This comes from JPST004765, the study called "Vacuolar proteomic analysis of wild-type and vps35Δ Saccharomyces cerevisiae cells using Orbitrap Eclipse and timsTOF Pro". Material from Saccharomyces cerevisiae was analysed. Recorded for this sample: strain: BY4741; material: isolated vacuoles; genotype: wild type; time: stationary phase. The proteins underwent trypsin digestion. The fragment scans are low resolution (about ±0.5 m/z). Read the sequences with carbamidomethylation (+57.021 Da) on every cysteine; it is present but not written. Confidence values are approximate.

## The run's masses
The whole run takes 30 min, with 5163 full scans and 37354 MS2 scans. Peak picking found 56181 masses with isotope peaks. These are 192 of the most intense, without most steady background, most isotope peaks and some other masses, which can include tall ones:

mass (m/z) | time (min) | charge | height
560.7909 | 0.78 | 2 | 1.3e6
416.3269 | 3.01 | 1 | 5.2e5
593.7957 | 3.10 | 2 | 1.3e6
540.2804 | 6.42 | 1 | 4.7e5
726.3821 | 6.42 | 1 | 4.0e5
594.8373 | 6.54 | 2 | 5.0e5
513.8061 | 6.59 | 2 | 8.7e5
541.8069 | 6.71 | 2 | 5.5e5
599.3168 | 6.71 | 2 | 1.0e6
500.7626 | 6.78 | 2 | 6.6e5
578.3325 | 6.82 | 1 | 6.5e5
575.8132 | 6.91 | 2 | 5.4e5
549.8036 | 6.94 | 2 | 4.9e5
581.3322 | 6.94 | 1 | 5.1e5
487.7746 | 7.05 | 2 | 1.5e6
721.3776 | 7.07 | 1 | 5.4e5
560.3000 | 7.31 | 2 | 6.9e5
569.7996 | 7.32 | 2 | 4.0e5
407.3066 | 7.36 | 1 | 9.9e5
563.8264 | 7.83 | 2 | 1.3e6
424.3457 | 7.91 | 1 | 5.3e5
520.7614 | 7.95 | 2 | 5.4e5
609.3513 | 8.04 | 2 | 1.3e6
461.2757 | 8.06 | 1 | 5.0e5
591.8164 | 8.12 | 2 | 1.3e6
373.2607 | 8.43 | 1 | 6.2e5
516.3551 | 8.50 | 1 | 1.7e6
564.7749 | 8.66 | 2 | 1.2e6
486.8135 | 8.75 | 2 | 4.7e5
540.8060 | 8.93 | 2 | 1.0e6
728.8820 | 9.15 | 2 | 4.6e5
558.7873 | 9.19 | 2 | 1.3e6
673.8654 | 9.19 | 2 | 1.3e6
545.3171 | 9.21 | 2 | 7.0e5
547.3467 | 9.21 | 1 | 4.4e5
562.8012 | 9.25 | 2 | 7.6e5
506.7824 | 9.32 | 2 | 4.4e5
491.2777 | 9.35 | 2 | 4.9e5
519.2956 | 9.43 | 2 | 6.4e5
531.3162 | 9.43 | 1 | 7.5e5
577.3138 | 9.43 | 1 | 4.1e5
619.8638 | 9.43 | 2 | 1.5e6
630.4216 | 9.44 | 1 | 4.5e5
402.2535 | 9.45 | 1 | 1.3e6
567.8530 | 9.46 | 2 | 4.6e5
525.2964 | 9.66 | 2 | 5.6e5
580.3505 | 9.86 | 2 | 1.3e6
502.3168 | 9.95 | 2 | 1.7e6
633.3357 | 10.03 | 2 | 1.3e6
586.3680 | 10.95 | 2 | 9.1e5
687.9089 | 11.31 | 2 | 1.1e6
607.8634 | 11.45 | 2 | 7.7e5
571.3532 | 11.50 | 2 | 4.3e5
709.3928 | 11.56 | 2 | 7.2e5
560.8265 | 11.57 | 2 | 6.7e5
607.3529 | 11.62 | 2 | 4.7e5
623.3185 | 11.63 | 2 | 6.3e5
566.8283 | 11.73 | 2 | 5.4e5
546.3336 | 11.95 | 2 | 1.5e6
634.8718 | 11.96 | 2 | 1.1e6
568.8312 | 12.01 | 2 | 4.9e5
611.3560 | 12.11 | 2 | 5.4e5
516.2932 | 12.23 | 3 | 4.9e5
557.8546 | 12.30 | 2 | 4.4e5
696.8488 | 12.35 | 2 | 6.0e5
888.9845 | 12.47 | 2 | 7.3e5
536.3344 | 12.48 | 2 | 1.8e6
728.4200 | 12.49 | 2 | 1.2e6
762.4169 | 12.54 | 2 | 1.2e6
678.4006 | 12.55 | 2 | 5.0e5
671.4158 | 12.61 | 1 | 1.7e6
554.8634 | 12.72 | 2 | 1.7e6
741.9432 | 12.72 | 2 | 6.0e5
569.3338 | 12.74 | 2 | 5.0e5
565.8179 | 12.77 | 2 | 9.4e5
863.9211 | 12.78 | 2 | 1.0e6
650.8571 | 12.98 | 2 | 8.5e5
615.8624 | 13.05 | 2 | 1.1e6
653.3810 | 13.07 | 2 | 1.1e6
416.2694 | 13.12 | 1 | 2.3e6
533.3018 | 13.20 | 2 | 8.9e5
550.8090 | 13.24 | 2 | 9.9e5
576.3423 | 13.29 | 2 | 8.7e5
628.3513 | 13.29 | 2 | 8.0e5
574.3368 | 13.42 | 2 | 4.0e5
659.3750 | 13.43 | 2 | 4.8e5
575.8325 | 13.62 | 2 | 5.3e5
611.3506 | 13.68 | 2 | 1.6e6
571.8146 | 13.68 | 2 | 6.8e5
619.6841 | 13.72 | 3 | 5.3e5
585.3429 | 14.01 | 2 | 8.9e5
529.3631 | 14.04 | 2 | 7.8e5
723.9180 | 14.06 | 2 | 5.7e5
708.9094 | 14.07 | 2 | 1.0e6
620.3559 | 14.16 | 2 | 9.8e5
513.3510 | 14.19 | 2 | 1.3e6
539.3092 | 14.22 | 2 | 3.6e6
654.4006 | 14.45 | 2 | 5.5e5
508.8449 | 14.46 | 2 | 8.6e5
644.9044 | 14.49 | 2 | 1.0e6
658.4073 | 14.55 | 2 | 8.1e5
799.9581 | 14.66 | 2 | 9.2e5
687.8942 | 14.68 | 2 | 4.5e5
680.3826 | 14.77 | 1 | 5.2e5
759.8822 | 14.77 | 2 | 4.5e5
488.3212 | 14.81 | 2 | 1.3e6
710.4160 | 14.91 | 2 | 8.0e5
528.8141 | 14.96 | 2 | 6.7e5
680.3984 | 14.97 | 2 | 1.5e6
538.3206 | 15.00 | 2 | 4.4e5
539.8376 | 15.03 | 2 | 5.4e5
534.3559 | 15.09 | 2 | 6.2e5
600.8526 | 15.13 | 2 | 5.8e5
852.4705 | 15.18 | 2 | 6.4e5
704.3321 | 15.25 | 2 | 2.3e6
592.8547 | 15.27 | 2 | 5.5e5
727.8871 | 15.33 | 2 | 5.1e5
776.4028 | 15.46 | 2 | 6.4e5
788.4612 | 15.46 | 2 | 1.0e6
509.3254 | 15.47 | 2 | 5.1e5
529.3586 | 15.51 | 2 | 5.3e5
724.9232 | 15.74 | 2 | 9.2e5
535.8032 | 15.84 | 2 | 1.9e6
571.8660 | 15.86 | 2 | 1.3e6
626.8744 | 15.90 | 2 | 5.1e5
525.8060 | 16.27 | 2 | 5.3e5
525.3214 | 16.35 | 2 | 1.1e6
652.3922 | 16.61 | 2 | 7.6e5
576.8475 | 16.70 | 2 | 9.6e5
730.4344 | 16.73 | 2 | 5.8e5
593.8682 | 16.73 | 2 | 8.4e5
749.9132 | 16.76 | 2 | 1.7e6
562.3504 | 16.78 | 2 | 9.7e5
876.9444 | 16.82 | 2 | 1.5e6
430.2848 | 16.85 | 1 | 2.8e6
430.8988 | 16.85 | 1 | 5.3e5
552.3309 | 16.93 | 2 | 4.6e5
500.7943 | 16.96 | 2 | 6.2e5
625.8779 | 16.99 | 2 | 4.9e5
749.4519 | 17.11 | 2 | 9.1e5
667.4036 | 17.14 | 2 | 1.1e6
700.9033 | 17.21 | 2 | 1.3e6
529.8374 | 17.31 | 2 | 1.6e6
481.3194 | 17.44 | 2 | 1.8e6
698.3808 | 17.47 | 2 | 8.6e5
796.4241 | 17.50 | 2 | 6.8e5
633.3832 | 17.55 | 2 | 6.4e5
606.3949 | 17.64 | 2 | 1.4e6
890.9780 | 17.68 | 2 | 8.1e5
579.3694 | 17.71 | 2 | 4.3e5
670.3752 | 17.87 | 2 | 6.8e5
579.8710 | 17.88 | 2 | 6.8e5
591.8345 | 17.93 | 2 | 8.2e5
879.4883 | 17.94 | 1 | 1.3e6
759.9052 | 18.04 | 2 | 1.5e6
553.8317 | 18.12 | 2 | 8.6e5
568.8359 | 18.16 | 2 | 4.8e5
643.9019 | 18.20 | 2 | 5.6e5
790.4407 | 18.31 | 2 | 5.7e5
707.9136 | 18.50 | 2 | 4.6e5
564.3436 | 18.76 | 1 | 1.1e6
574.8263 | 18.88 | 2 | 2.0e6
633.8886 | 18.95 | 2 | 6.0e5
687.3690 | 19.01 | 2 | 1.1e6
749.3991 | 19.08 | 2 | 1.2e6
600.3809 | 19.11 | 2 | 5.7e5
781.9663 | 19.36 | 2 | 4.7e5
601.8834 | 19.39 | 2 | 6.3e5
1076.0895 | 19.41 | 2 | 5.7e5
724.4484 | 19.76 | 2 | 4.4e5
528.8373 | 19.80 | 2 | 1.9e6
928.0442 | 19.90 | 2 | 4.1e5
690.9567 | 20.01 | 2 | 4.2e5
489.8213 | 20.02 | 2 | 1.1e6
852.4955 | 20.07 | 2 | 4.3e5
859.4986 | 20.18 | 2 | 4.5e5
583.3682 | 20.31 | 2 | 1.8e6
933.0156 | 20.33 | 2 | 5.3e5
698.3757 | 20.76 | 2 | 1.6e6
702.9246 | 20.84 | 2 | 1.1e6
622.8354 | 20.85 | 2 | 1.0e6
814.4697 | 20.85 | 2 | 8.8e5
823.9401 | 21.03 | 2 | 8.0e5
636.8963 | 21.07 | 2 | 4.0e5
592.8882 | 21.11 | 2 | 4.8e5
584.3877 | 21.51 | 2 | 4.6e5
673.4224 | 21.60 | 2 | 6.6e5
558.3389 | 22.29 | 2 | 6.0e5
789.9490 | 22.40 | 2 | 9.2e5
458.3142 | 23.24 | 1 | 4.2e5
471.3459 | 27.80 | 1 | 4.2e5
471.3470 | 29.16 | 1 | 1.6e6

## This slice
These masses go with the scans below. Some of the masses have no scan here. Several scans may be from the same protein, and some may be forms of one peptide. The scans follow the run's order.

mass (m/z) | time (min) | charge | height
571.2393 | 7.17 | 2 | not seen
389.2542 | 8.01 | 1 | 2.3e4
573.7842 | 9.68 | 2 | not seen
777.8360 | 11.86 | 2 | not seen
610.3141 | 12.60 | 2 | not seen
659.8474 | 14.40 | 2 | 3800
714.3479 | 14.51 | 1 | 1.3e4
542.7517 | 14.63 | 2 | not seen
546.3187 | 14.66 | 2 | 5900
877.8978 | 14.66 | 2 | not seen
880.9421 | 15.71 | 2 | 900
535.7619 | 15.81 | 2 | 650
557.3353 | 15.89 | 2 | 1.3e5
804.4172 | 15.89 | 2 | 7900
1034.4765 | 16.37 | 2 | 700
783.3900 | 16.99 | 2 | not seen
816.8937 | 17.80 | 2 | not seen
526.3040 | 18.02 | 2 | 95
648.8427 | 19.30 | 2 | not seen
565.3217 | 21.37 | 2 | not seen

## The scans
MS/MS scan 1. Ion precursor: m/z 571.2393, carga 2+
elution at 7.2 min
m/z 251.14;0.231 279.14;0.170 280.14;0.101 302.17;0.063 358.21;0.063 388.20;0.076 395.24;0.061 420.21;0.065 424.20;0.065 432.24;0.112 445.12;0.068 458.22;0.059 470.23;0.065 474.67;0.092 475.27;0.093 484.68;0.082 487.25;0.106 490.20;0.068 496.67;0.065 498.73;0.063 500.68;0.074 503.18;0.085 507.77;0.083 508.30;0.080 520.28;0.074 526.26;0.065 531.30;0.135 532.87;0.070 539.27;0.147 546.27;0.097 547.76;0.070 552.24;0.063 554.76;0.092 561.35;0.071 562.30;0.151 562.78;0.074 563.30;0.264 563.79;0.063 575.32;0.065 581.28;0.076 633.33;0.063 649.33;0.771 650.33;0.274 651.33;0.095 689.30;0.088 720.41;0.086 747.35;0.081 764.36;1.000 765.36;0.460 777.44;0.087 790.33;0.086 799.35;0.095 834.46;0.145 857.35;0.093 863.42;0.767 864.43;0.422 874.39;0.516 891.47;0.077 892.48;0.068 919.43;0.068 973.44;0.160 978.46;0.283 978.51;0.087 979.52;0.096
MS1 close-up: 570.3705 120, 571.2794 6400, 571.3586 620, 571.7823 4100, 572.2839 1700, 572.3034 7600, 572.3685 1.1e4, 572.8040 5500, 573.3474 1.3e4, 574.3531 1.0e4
Peptide candidates: {"YDVDSSNEGR": 0.99}
Source protein: V-type proton ATPase subunit a, vacuolar isoform (VPH1, P32563)
Fragment annotation:
* 475.27 = y4
* 649.33 = y6
* 764.36 = y7
* 863.42 = y8
* 432.24 = y8^2+
* 978.46 = y9
* 279.14 = b2
* 458.22 = y4-17
* 747.35 = y7-17
* 251.14 = a2
* 552.24 = a5
* 650.33 = y6 M+1
* 765.36 = y7 M+1
* 864.43 = y8 M+1

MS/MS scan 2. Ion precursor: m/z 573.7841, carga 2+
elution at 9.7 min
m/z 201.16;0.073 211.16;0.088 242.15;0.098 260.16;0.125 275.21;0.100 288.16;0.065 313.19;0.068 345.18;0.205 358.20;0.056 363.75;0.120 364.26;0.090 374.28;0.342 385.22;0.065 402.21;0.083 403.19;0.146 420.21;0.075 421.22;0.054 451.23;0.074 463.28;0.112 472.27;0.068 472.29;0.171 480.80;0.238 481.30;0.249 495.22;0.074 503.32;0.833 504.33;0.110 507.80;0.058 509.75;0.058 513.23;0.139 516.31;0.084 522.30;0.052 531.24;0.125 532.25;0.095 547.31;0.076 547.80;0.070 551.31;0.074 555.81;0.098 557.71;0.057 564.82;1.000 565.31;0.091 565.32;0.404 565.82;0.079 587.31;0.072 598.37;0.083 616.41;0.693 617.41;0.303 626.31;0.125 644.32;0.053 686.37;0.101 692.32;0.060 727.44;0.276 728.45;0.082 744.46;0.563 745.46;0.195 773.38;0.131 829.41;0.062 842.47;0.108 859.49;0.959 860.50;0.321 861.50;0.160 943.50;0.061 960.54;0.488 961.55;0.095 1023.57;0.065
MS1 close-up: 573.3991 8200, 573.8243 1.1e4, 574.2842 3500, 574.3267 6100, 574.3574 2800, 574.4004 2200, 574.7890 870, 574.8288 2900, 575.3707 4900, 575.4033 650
Peptide candidates: {"DATDQIEVQK": 0.99}
Source protein: V-type proton ATPase subunit a, vacuolar isoform (VPH1, P32563)
Fragment annotation:
* 275.21 = y2
* 374.28 = y3
* 503.32 = y4
* 616.41 = y5
* 744.46 = y6
* 859.49 = y7
* 960.54 = y8
* 480.80 = y8^2+
* 516.31 = y9^2+
* 288.16 = b3
* 403.19 = b4
* 531.24 = b5
* 644.32 = b6
* 773.38 = b7
* 598.37 = y5-18
* 727.44 = y6-17
* 842.47 = y7-17
* 943.50 = y8-17
* 385.22 = b4-18
* 513.23 = b5-18
* 626.31 = b6-18
* 260.16 = a3
* 564.82 = p-18^2+
* 504.33 = y4 M+1
* 617.41 = y5 M+1
* 728.45 = y6-17 M+1
* 745.46 = y6 M+1
* 860.50 = y7 M+1
* 961.55 = y8 M+1

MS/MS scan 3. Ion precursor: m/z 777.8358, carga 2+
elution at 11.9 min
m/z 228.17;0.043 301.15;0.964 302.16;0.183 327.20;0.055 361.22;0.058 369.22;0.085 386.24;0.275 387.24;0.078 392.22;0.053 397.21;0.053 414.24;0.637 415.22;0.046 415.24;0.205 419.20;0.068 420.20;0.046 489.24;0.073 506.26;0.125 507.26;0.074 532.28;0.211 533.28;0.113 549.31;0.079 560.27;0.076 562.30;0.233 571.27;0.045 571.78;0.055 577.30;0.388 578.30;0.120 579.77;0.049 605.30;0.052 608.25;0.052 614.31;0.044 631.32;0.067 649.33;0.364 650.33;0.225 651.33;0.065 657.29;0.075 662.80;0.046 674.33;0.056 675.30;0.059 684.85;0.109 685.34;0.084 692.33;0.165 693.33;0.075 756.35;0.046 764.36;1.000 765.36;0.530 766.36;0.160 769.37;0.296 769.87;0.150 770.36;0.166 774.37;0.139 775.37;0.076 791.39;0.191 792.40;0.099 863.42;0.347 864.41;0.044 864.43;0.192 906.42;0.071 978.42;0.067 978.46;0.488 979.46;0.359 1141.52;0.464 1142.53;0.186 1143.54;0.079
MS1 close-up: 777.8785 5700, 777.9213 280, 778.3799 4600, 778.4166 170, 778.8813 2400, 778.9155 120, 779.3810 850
Compared with scan 1, the neutral mass is about 413.19 Da heavier. The peaks in common include that scan's y6, y7, y8 and y9. Moved by the same mass: scan 1's b2 to 692.33 (b6 here).
Peptide candidates: {"DANLYDVDSSNEGR": 0.99}
Source protein: V-type proton ATPase subunit a, vacuolar isoform (VPH1, P32563)
Fragment annotation:
* 361.22 = y3
* 562.30 = y5
* 649.33 = y6
* 764.36 = y7
* 863.42 = y8
* 978.46 = y9
* 1141.52 = y10
* 571.27 = y10^2+
* 684.85 = y12^2+
* 301.15 = b3
* 414.24 = b4
* 577.30 = b5
* 692.33 = b6
* 791.39 = b7
* 906.42 = b8
* 631.32 = y6-18
* 397.21 = b4-17
* 560.27 = b5-17
* 674.33 = b6-18
* 675.30 = b6-17
* 774.37 = b7-17
* 386.24 = a4
* 549.31 = a5
* 415.22 = b4 M+1
* 578.30 = b5 M+1
* 693.33 = b6 M+1
* 765.36 = y7 M+1
* 775.37 = b7-17 M+1
* 792.40 = b7 M+1
* 864.41 = y8 M+1
* 979.46 = y9 M+1
* 1142.53 = y10 M+1

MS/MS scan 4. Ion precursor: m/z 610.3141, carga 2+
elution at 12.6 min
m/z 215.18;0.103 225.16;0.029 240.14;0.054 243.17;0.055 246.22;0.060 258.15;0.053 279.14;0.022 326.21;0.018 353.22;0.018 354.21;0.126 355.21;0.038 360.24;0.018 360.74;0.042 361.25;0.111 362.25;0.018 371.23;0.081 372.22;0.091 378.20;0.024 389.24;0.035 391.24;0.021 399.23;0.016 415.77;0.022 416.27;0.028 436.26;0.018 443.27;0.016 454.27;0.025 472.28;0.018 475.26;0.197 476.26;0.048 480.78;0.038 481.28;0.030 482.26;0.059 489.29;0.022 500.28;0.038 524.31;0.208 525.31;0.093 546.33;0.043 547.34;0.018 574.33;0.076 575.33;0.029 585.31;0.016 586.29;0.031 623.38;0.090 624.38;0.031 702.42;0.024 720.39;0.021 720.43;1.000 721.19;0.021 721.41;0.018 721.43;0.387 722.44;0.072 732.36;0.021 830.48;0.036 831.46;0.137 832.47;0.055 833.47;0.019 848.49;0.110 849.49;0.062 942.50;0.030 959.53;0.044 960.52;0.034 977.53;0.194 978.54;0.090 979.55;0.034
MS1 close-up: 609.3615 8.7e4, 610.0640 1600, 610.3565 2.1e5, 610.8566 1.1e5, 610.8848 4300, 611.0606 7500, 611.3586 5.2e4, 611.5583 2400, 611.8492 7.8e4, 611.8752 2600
Peptide candidates: {"EIEQPVYDVK": 0.99}
Source protein: V-type proton ATPase subunit a, vacuolar isoform (VPH1, P32563)
Fragment annotation:
* 246.22 = y2
* 361.25 = y3
* 524.31 = y4
* 623.38 = y5
* 720.43 = y6
* 360.74 = y6^2+
* 848.49 = y7
* 977.53 = y8
* 489.29 = y8^2+
* 243.17 = b2
* 372.22 = b3
* 500.28 = b4
* 702.42 = y6-18
* 830.48 = y7-18
* 959.53 = y8-18
* 225.16 = b2-18
* 354.21 = b3-18
* 482.26 = b4-18
* 215.18 = a2
* 831.46 = y7-17 or a7
* 362.25 = y3 M+1
* 525.31 = y4 M+1
* 624.38 = y5 M+1
* 849.49 = y7 M+1
* 978.54 = y8 M+1

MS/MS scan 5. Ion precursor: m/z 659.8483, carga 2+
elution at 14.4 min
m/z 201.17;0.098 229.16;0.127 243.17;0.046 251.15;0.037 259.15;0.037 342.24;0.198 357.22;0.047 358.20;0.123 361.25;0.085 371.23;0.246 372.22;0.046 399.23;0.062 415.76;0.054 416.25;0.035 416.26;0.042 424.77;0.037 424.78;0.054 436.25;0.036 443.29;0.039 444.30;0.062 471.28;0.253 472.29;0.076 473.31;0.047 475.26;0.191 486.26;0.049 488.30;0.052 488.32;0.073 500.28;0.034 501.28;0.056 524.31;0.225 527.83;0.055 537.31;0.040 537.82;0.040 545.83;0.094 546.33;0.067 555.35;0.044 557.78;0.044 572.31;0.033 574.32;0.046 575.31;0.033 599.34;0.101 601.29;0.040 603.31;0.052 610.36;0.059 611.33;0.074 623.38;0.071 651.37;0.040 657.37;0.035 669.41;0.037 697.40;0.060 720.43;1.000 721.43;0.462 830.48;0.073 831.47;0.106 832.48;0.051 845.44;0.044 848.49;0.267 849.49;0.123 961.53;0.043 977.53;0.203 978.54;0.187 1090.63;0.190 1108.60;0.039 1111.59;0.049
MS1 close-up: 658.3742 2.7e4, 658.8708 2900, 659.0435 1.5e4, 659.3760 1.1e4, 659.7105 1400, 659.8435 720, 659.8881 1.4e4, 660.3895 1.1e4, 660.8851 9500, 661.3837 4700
Against scan 4, this peptide measures about 99.07 Da heavier. The peaks in common include that scan's y3, y4, y5, y6, y7 and y8. Moved by the same mass: scan 4's b2 to 342.24 (b3 here), b3 to 471.28 (b4 here), b4 to 599.34 (b5 here).
Peptide candidates: {"VEIEQPVYDVK": 0.99}
Source protein: V-type proton ATPase subunit a, vacuolar isoform (VPH1, P32563)
Fragment annotation:
* 361.25 = y3
* 524.31 = y4
* 623.38 = y5
* 720.43 = y6
* 848.49 = y7
* 424.78 = y7^2+
* 977.53 = y8
* 1090.63 = y9
* 545.83 = y9^2+
* 610.36 = y10^2+
* 229.16 = b2
* 342.24 = b3
* 471.28 = b4
* 599.34 = b5
* 830.48 = y7-18
* 831.47 = y7-17
* 201.17 = a2
* 443.29 = a4
* 472.29 = b4 M+1
* 721.43 = y6 M+1
* 832.48 = y7-17 M+1
* 849.49 = y7 M+1

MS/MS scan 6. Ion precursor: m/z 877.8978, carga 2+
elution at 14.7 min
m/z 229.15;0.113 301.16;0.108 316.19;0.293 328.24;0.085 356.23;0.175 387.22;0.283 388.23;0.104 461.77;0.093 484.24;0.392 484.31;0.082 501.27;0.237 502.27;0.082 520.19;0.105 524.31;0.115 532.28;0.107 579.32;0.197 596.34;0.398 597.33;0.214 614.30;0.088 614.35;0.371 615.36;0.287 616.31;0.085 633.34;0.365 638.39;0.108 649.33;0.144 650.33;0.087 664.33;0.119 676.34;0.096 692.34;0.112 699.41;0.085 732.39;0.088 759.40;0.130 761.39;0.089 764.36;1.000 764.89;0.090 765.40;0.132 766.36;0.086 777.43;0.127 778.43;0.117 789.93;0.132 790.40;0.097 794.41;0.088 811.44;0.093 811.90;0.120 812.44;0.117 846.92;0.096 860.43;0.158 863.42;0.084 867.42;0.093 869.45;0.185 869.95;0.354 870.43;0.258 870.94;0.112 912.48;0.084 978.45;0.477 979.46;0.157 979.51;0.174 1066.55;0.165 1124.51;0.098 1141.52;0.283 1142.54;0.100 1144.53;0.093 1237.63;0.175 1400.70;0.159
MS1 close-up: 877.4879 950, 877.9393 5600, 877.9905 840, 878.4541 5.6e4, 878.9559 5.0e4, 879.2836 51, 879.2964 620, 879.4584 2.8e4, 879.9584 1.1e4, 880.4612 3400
Relative to scan 3, the neutral mass is about 200.12 Da heavier. The peaks in common include scan 3's y6, y7, y8, y9 and y10. Moved by the same mass: that scan's b3 to 501.27 (b5 here), b4 to 614.35 (b6 here), b5 to 777.43 (b7 here).
Peptide candidates: {"SLDANLYDVDSSNEGR": 0.99}
Source protein: V-type proton ATPase subunit a, vacuolar isoform (VPH1, P32563)
Fragment annotation:
* 649.33 = y6
* 764.36 = y7
* 863.42 = y8
* 978.45 = y9
* 1141.52 = y10
* 316.19 = b3
* 387.22 = b4
* 501.27 = b5
* 614.35 = b6
* 777.43 = b7
* 1124.51 = y10-17
* 484.24 = b5-17
* 596.34 = b6-18
* 759.40 = b7-18
* 388.23 = b4 M+1
* 502.27 = b5 M+1
* 979.46 = y9 M+1
* 1142.54 = y10 M+1

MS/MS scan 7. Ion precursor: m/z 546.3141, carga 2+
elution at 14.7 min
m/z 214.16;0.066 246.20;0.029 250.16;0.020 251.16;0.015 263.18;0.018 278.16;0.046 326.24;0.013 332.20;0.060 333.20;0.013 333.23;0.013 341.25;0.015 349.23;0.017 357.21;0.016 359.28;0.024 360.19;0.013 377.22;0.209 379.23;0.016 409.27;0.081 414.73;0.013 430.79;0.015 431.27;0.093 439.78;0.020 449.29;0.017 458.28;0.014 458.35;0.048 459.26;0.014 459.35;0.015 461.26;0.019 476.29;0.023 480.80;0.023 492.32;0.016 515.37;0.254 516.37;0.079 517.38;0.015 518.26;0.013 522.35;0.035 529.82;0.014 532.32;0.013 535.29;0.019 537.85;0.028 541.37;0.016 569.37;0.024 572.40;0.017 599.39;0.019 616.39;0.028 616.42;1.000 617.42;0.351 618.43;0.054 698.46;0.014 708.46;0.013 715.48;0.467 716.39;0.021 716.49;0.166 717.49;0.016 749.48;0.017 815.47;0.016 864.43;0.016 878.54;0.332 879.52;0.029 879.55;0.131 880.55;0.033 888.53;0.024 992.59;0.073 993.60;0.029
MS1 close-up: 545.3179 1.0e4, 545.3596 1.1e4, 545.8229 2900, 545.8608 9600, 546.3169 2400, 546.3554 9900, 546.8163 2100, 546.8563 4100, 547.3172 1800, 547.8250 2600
Peptide candidates: {"VNYVTGVIAR": 0.99}
Source protein: V-type proton ATPase subunit a, vacuolar isoform (VPH1, P32563)
Fragment annotation:
* 246.20 = y2
* 515.37 = y5
* 616.42 = y6
* 715.48 = y7
* 878.54 = y8
* 439.78 = y8^2+
* 992.59 = y9
* 214.16 = b2
* 377.22 = b3
* 476.29 = b4
* 516.37 = y5 M+1
* 617.42 = y6 M+1
* 879.52 = y8 M+1
* 993.60 = y9 M+1

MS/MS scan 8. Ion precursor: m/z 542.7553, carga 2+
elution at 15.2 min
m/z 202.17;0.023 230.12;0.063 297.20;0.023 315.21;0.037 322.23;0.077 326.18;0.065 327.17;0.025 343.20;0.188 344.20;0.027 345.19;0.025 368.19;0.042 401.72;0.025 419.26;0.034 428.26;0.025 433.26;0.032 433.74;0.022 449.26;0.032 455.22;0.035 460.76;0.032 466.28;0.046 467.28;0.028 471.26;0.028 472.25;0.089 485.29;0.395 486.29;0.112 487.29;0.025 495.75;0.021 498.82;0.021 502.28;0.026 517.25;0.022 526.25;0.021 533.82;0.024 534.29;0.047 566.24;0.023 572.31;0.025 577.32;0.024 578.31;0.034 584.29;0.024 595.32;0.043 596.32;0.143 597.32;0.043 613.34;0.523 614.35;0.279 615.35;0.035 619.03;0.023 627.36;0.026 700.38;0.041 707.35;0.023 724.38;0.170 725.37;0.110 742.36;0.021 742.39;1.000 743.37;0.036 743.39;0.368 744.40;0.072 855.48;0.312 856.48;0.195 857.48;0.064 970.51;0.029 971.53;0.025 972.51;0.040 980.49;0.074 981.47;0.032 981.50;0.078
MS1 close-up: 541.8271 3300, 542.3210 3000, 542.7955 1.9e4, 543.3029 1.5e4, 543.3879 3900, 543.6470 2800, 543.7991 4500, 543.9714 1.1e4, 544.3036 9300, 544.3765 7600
Peptide candidates: {"NDLEQYRF": 0.99}
Source protein: V-type proton ATPase subunit a, vacuolar isoform (VPH1, P32563)
Fragment annotation:
* 322.23 = y2
* 485.29 = y3
* 613.34 = y4
* 742.39 = y5
* 855.48 = y6
* 428.26 = y6^2+
* 970.51 = y7
* 230.12 = b2
* 343.20 = b3
* 472.25 = b4
* 595.32 = y4-18
* 596.32 = y4-17
* 724.38 = y5-18
* 326.18 = b3-17
* 455.22 = b4-17
* 202.17 = a2
* 315.21 = a3
* 572.31 = a5
* 486.29 = y3 M+1
* 597.32 = y4-17 M+1
* 614.35 = y4 M+1
* 743.37 = y5 M+1
* 856.48 = y6 M+1

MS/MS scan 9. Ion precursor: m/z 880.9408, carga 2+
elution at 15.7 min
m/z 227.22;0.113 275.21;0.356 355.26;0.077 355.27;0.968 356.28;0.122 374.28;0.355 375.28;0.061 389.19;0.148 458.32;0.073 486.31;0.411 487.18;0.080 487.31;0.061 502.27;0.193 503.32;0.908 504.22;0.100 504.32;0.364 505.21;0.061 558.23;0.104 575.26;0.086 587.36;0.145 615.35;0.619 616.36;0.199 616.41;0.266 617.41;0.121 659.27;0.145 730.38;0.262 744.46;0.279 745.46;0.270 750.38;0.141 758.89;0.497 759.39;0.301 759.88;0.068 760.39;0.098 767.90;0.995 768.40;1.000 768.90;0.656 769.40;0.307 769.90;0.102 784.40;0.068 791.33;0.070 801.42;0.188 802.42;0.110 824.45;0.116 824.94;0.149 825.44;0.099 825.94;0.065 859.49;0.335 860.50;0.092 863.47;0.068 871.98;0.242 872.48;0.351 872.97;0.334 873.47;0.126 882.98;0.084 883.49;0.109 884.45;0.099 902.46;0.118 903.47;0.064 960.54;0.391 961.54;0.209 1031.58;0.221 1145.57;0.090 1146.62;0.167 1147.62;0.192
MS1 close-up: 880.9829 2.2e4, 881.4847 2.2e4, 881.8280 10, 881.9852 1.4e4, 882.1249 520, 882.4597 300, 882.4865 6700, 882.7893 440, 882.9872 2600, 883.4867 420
Compared with scan 2, the neutral mass is about 614.31 Da heavier. The peaks in common include that scan's y2, y3, y4, y5, y6, y7 and y8. Moved by the same mass: scan 2's b3 to 902.46 (b8 here), b5 to 1145.57 (b10 here).
Peptide candidates: {"LIQMEDATDQIEVQK": 0.99}
Source protein: V-type proton ATPase subunit a, vacuolar isoform (VPH1, P32563)
Fragment annotation:
* 275.21 = y2
* 374.28 = y3
* 503.32 = y4
* 616.41 = y5
* 744.46 = y6
* 859.49 = y7
* 960.54 = y8
* 1031.58 = y9
* 1146.62 = y10
* 767.90 = y13^2+
* 824.45 = y14^2+
* 227.22 = b2
* 355.27 = b3
* 486.31 = b4
* 615.35 = b5
* 730.38 = b6
* 801.42 = b7
* 902.46 = b8
* 1145.57 = b10
* 784.40 = b7-17
* 458.32 = a4
* 587.36 = a5
* 871.98 = p-18^2+
* 375.28 = y3 M+1
* 487.18 = b4 M+1
* 504.22 = y4 M+1
* 617.41 = y5 M+1
* 802.42 = b7 M+1
* 860.50 = y7 M+1
* 903.47 = b8 M+1
* 961.54 = y8 M+1

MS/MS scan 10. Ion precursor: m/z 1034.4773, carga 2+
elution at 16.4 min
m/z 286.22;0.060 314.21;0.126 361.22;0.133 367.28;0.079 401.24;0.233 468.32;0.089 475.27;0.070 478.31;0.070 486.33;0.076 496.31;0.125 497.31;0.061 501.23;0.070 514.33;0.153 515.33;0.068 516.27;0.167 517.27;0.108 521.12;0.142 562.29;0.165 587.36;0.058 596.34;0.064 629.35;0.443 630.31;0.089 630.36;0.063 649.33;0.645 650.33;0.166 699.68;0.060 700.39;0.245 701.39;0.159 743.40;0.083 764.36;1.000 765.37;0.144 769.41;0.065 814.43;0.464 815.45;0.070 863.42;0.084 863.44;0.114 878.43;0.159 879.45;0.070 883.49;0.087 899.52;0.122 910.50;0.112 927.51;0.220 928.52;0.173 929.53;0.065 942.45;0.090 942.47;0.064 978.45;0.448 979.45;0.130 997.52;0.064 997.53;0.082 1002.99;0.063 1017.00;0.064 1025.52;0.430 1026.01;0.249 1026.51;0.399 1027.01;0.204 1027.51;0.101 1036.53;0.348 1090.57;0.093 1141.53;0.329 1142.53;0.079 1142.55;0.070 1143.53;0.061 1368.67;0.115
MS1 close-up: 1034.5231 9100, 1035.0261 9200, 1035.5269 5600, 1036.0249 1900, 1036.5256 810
Compared with scan 6, the neutral mass is about 313.16 Da heavier. The peaks in common include that scan's y6, y7, y8, y9 and y10. Shifted by that mass: that scan's b3 to 629.35 (b6 here), b4 to 700.39 (b7 here), b5 to 814.43 (b8 here), b6 to 927.51 (b9 here), b7 to 1090.57 (b10 here).
Peptide candidates: {"IAESLDANLYDVDSSNEGR": 0.99}
Source protein: V-type proton ATPase subunit a, vacuolar isoform (VPH1, P32563)
Fragment annotation:
* 361.22 = y3
* 475.27 = y4
* 562.29 = y5
* 649.33 = y6
* 764.36 = y7
* 863.44 = y8
* 978.45 = y9
* 1141.53 = y10
* 1368.67 = y12
* 942.45 = y17^2+
* 314.21 = b3
* 401.24 = b4
* 514.33 = b5
* 629.35 = b6
* 700.39 = b7
* 814.43 = b8
* 927.51 = b9
* 1090.57 = b10
* 496.31 = b5-18
* 910.50 = b9-17
* 286.22 = a3
* 486.33 = a5
* 899.52 = a9
* 1025.52 = p-18^2+
* 515.33 = b5 M+1
* 630.31 = b6 M+1
* 650.33 = y6 M+1
* 765.37 = y7 M+1
* 815.45 = b8 M+1
* 979.45 = y9 M+1
* 1142.53 = y10 M+1

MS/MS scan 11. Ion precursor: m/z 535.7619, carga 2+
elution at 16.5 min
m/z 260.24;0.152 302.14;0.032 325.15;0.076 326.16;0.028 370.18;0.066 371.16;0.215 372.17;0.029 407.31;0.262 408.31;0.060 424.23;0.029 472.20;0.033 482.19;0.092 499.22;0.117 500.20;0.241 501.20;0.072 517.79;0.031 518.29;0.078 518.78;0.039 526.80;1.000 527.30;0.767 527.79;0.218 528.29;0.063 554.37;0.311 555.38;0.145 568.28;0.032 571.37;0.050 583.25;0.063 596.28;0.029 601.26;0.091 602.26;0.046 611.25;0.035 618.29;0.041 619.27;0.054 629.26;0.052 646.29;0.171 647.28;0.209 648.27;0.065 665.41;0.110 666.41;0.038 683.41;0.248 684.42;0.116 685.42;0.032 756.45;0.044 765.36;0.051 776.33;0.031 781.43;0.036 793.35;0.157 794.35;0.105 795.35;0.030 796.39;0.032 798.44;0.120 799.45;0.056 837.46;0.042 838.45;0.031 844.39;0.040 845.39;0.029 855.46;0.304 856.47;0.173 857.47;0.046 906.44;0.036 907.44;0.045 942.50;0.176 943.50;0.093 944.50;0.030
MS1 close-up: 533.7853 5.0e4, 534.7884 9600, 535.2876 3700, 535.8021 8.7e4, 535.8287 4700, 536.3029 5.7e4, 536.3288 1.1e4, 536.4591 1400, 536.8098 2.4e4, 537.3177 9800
Peptide candidates: {"QSGDEFFLK": 0.99}
Source protein: V-type proton ATPase subunit a, vacuolar isoform (VPH1, P32563)
Fragment annotation:
* 260.24 = y2
* 407.31 = y3
* 554.37 = y4
* 683.41 = y5
* 798.44 = y6
* 855.46 = y7
* 942.50 = y8
* 665.41 = y5-18
* 781.43 = y6-17
* 837.46 = y7-18
* 370.18 = b4-18
* 371.16 = b4-17
* 499.22 = b5-18
* 500.20 = b5-17
* 646.29 = b6-18
* 647.28 = b6-17
* 793.35 = b7-18
* 906.44 = b8-18
* 907.44 = b8-17
* 526.80 = p-18^2+
* 372.17 = b4-17 M+1
* 408.31 = y3 M+1
* 501.20 = b5-17 M+1
* 555.38 = y4 M+1
* 648.27 = b6-17 M+1
* 684.42 = y5 M+1
* 799.45 = y6 M+1
* 856.47 = y7 M+1
* 943.50 = y8 M+1

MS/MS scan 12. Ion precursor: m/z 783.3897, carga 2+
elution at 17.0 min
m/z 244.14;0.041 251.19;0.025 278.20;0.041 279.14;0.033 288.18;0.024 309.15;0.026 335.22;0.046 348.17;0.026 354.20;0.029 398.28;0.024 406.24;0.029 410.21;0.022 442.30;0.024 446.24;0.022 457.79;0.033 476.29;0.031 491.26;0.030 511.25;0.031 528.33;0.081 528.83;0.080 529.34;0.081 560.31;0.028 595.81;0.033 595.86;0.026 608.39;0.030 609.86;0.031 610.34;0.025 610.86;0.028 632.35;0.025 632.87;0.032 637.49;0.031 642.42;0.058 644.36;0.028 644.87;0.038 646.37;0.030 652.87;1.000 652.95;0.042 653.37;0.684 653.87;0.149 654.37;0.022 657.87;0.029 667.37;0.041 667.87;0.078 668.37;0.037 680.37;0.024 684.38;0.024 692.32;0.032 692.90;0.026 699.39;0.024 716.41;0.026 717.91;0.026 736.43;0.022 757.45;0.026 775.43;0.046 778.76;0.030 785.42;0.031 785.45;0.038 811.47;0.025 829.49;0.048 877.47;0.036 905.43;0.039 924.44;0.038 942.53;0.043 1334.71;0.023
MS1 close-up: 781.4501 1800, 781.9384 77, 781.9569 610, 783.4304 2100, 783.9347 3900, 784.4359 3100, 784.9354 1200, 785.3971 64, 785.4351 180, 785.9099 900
Peptide candidates: {"KIAESLDANLYDVD": 0.90}
Source protein: V-type proton ATPase subunit a, vacuolar isoform (VPH1, P32563)
Fragment annotation:
* 348.17 = y3
* 442.30 = b4
* 529.34 = b5
* 642.42 = b6
* 757.45 = b7
* 942.53 = b9
* 528.33 = b10^2+
* 811.47 = b8-17

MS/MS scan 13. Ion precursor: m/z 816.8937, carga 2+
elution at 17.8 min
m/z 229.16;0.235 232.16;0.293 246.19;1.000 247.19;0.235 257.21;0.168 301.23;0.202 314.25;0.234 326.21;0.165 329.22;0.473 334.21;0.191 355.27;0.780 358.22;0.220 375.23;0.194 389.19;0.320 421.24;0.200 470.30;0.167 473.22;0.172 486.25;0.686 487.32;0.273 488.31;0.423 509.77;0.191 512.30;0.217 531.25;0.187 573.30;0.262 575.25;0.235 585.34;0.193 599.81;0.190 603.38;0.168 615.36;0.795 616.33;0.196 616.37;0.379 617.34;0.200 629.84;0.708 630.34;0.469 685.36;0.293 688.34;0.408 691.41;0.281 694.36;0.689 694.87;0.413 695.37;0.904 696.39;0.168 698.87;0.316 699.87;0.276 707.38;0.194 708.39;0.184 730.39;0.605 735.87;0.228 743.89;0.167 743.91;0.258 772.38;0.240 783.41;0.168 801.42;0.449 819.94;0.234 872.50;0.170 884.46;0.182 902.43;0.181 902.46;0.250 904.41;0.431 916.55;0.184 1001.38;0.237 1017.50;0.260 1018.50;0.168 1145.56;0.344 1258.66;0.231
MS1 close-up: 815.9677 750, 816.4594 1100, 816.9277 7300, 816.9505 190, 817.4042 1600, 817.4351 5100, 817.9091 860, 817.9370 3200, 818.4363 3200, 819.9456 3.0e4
Compared with scan 9, this peptide measures about 128.09 Da lighter. The peaks in common include that scan's b3, b4, b5, b6, b7, b8 and b10. Moved by the same mass: scan 9's y3 to 246.19 (y2 here), y4 to 375.23 (y3 here), y5 to 488.31 (y4 here), y6 to 616.37 (y5 here), y10 to 1018.50 (y9 here).
Peptide candidates: {"LIQMEDATDQIEVQ": 0.99}
Source protein: V-type proton ATPase subunit a, vacuolar isoform (VPH1, P32563)
Fragment annotation:
* 246.19 = y2
* 375.23 = y3
* 488.31 = y4
* 616.37 = y5
* 1018.50 = y9
* 355.27 = b3
* 486.25 = b4
* 615.36 = b5
* 730.39 = b6
* 801.42 = b7
* 902.46 = b8
* 1017.50 = b9
* 1145.56 = b10
* 1258.66 = b11
* 229.16 = y2-17
* 358.22 = y3-17
* 470.30 = y4-18
* 783.41 = b7-18
* 884.46 = b8-18
* 487.32 = b4 M+1
* 617.34 = y5 M+1

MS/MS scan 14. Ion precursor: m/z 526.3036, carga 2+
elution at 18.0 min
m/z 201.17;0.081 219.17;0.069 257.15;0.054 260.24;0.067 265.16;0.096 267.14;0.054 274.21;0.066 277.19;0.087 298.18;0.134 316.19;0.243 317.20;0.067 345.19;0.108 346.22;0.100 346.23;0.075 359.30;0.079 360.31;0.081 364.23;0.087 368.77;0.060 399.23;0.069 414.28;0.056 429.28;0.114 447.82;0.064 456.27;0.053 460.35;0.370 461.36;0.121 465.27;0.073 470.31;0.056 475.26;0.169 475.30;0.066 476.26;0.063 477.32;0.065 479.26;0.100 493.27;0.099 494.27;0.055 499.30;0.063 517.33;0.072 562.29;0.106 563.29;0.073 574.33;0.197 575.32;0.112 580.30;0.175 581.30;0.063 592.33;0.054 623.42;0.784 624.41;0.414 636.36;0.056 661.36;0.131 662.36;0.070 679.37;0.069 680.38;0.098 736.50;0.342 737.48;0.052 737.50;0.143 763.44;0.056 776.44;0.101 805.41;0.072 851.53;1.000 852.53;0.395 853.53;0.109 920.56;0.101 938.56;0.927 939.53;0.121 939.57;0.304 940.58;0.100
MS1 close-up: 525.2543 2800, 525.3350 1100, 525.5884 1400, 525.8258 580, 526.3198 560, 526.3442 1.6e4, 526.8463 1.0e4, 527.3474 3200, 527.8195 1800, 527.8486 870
Peptide candidates: {"LSDLYTVLK": 0.99}
Source protein: V-type proton ATPase subunit a, vacuolar isoform (VPH1, P32563)
Fragment annotation:
* 260.24 = y2
* 359.30 = y3
* 460.35 = y4
* 623.42 = y5
* 736.50 = y6
* 368.77 = y6^2+
* 851.53 = y7
* 938.56 = y8
* 201.17 = b2
* 316.19 = b3
* 429.28 = b4
* 592.33 = b5
* 920.56 = y8-18
* 298.18 = b3-18
* 574.33 = b5-18
* 517.33 = p-18^2+
* 461.36 = y4 M+1
* 624.41 = y5 M+1
* 737.48 = y6 M+1
* 852.53 = y7 M+1
* 939.53 = y8 M+1

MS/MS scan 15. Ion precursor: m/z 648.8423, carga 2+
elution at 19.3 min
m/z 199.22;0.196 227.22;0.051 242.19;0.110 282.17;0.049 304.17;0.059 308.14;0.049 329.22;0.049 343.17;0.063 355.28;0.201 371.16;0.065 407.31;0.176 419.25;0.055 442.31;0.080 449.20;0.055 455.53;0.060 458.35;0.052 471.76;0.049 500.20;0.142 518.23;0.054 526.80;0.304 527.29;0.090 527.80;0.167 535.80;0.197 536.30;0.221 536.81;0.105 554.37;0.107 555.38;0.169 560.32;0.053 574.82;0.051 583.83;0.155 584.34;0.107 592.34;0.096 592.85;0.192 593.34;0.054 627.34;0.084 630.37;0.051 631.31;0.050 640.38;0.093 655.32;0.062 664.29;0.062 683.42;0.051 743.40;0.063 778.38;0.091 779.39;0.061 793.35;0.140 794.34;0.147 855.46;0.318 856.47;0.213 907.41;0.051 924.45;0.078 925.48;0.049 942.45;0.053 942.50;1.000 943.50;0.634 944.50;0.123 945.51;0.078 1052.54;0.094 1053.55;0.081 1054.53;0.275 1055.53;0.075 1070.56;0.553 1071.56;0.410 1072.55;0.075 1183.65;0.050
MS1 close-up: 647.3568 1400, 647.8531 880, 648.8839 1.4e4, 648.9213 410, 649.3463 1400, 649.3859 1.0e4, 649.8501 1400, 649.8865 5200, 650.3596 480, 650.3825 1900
Relative to scan 11, this peptide measures about 226.16 Da heavier. The peaks in common include that scan's y3, y4, y5, y7 and y8.
Peptide candidates: {"ILQSGDEFFLK": 0.99}
Source protein: V-type proton ATPase subunit a, vacuolar isoform (VPH1, P32563)
Fragment annotation:
* 407.31 = y3
* 554.37 = y4
* 683.42 = y5
* 855.46 = y7
* 942.50 = y8
* 471.76 = y8^2+
* 1070.56 = y9
* 535.80 = y9^2+
* 1183.65 = y10
* 592.34 = y10^2+
* 227.22 = b2
* 355.28 = b3
* 442.31 = b4
* 743.40 = b7
* 242.19 = y2-18
* 419.25 = y7-18^2+
* 924.45 = y8-18
* 1052.54 = y9-18
* 526.80 = y9-18^2+
* 199.22 = a2
* 856.47 = y7 M+1
* 943.50 = y8 M+1
* 1071.56 = y9 M+1

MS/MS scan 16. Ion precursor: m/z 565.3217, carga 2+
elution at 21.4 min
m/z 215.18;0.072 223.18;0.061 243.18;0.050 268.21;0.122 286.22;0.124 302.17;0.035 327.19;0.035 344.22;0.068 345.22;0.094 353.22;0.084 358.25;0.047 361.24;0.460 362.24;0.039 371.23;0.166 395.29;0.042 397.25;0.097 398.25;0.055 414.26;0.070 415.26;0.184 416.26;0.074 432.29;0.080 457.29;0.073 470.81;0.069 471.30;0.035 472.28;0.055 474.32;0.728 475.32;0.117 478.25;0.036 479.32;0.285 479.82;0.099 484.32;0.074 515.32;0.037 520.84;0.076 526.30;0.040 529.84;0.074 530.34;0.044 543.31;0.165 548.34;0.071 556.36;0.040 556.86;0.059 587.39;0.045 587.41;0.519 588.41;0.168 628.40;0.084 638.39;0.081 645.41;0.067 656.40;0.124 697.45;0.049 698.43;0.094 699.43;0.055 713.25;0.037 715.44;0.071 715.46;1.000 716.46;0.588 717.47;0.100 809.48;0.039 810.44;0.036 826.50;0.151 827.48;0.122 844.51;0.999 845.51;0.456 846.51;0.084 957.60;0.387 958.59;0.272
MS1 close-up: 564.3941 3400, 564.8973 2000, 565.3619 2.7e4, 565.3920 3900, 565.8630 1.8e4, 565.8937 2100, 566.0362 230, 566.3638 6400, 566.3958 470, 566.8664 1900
Peptide candidates: {"ATLEQILWR": 0.99}
Source protein: V-type proton ATPase subunit a, vacuolar isoform (VPH1, P32563)
Fragment annotation:
* 361.24 = y2
* 474.32 = y3
* 587.41 = y4
* 715.46 = y5
* 358.25 = y5^2+
* 844.51 = y6
* 957.60 = y7
* 479.32 = y7^2+
* 529.84 = y8^2+
* 286.22 = b3
* 415.26 = b4
* 543.31 = b5
* 656.40 = b6
* 344.22 = y2-17
* 457.29 = y3-17
* 697.45 = y5-18
* 698.43 = y5-17
* 826.50 = y6-18
* 268.21 = b3-18
* 397.25 = b4-18
* 526.30 = b5-17
* 638.39 = b6-18
* 515.32 = a5
* 628.40 = a6
* 556.36 = p-18^2+
* 362.24 = y2 M+1
* 475.32 = y3 M+1
* 588.41 = y4 M+1
* 699.43 = y5-17 M+1
* 716.46 = y5 M+1
* 845.51 = y6 M+1
* 958.59 = y7 M+1

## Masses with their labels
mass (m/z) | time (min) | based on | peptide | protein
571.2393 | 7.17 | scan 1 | YDVDSSNEGR | VPH1
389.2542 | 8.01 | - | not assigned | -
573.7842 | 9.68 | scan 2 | DATDQIEVQK | VPH1
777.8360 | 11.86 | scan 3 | DANLYDVDSSNEGR | VPH1
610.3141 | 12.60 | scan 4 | EIEQPVYDVK | VPH1
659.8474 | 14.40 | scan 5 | VEIEQPVYDVK | VPH1
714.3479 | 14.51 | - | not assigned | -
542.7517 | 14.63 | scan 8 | NDLEQYRF | VPH1
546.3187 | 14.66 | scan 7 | VNYVTGVIAR | VPH1
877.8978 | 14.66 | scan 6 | SLDANLYDVDSSNEGR | VPH1
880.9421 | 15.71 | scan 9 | LIQMEDATDQIEVQK | VPH1
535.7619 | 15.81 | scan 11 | QSGDEFFLK | VPH1
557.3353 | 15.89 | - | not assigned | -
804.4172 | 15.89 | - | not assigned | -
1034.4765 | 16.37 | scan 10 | IAESLDANLYDVDSSNEGR | VPH1
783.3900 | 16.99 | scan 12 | KIAESLDANLYDVD | VPH1
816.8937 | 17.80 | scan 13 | LIQMEDATDQIEVQ | VPH1
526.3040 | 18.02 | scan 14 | LSDLYTVLK | VPH1
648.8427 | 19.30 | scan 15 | ILQSGDEFFLK | VPH1
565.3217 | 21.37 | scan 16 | ATLEQILWR | VPH1

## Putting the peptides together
- Scans 1, 2, 3, 4, 5, 6, 7, 8, 9, 10, 11, 12, 13, 14, 15 and 16: 16 peptides of V-type proton ATPase subunit a, vacuolar isoform (VPH1, P32563). These scans cover residues 121-154, 184-193, 197-205, 216-226, 251-270 and 281-289 of its 840 residues.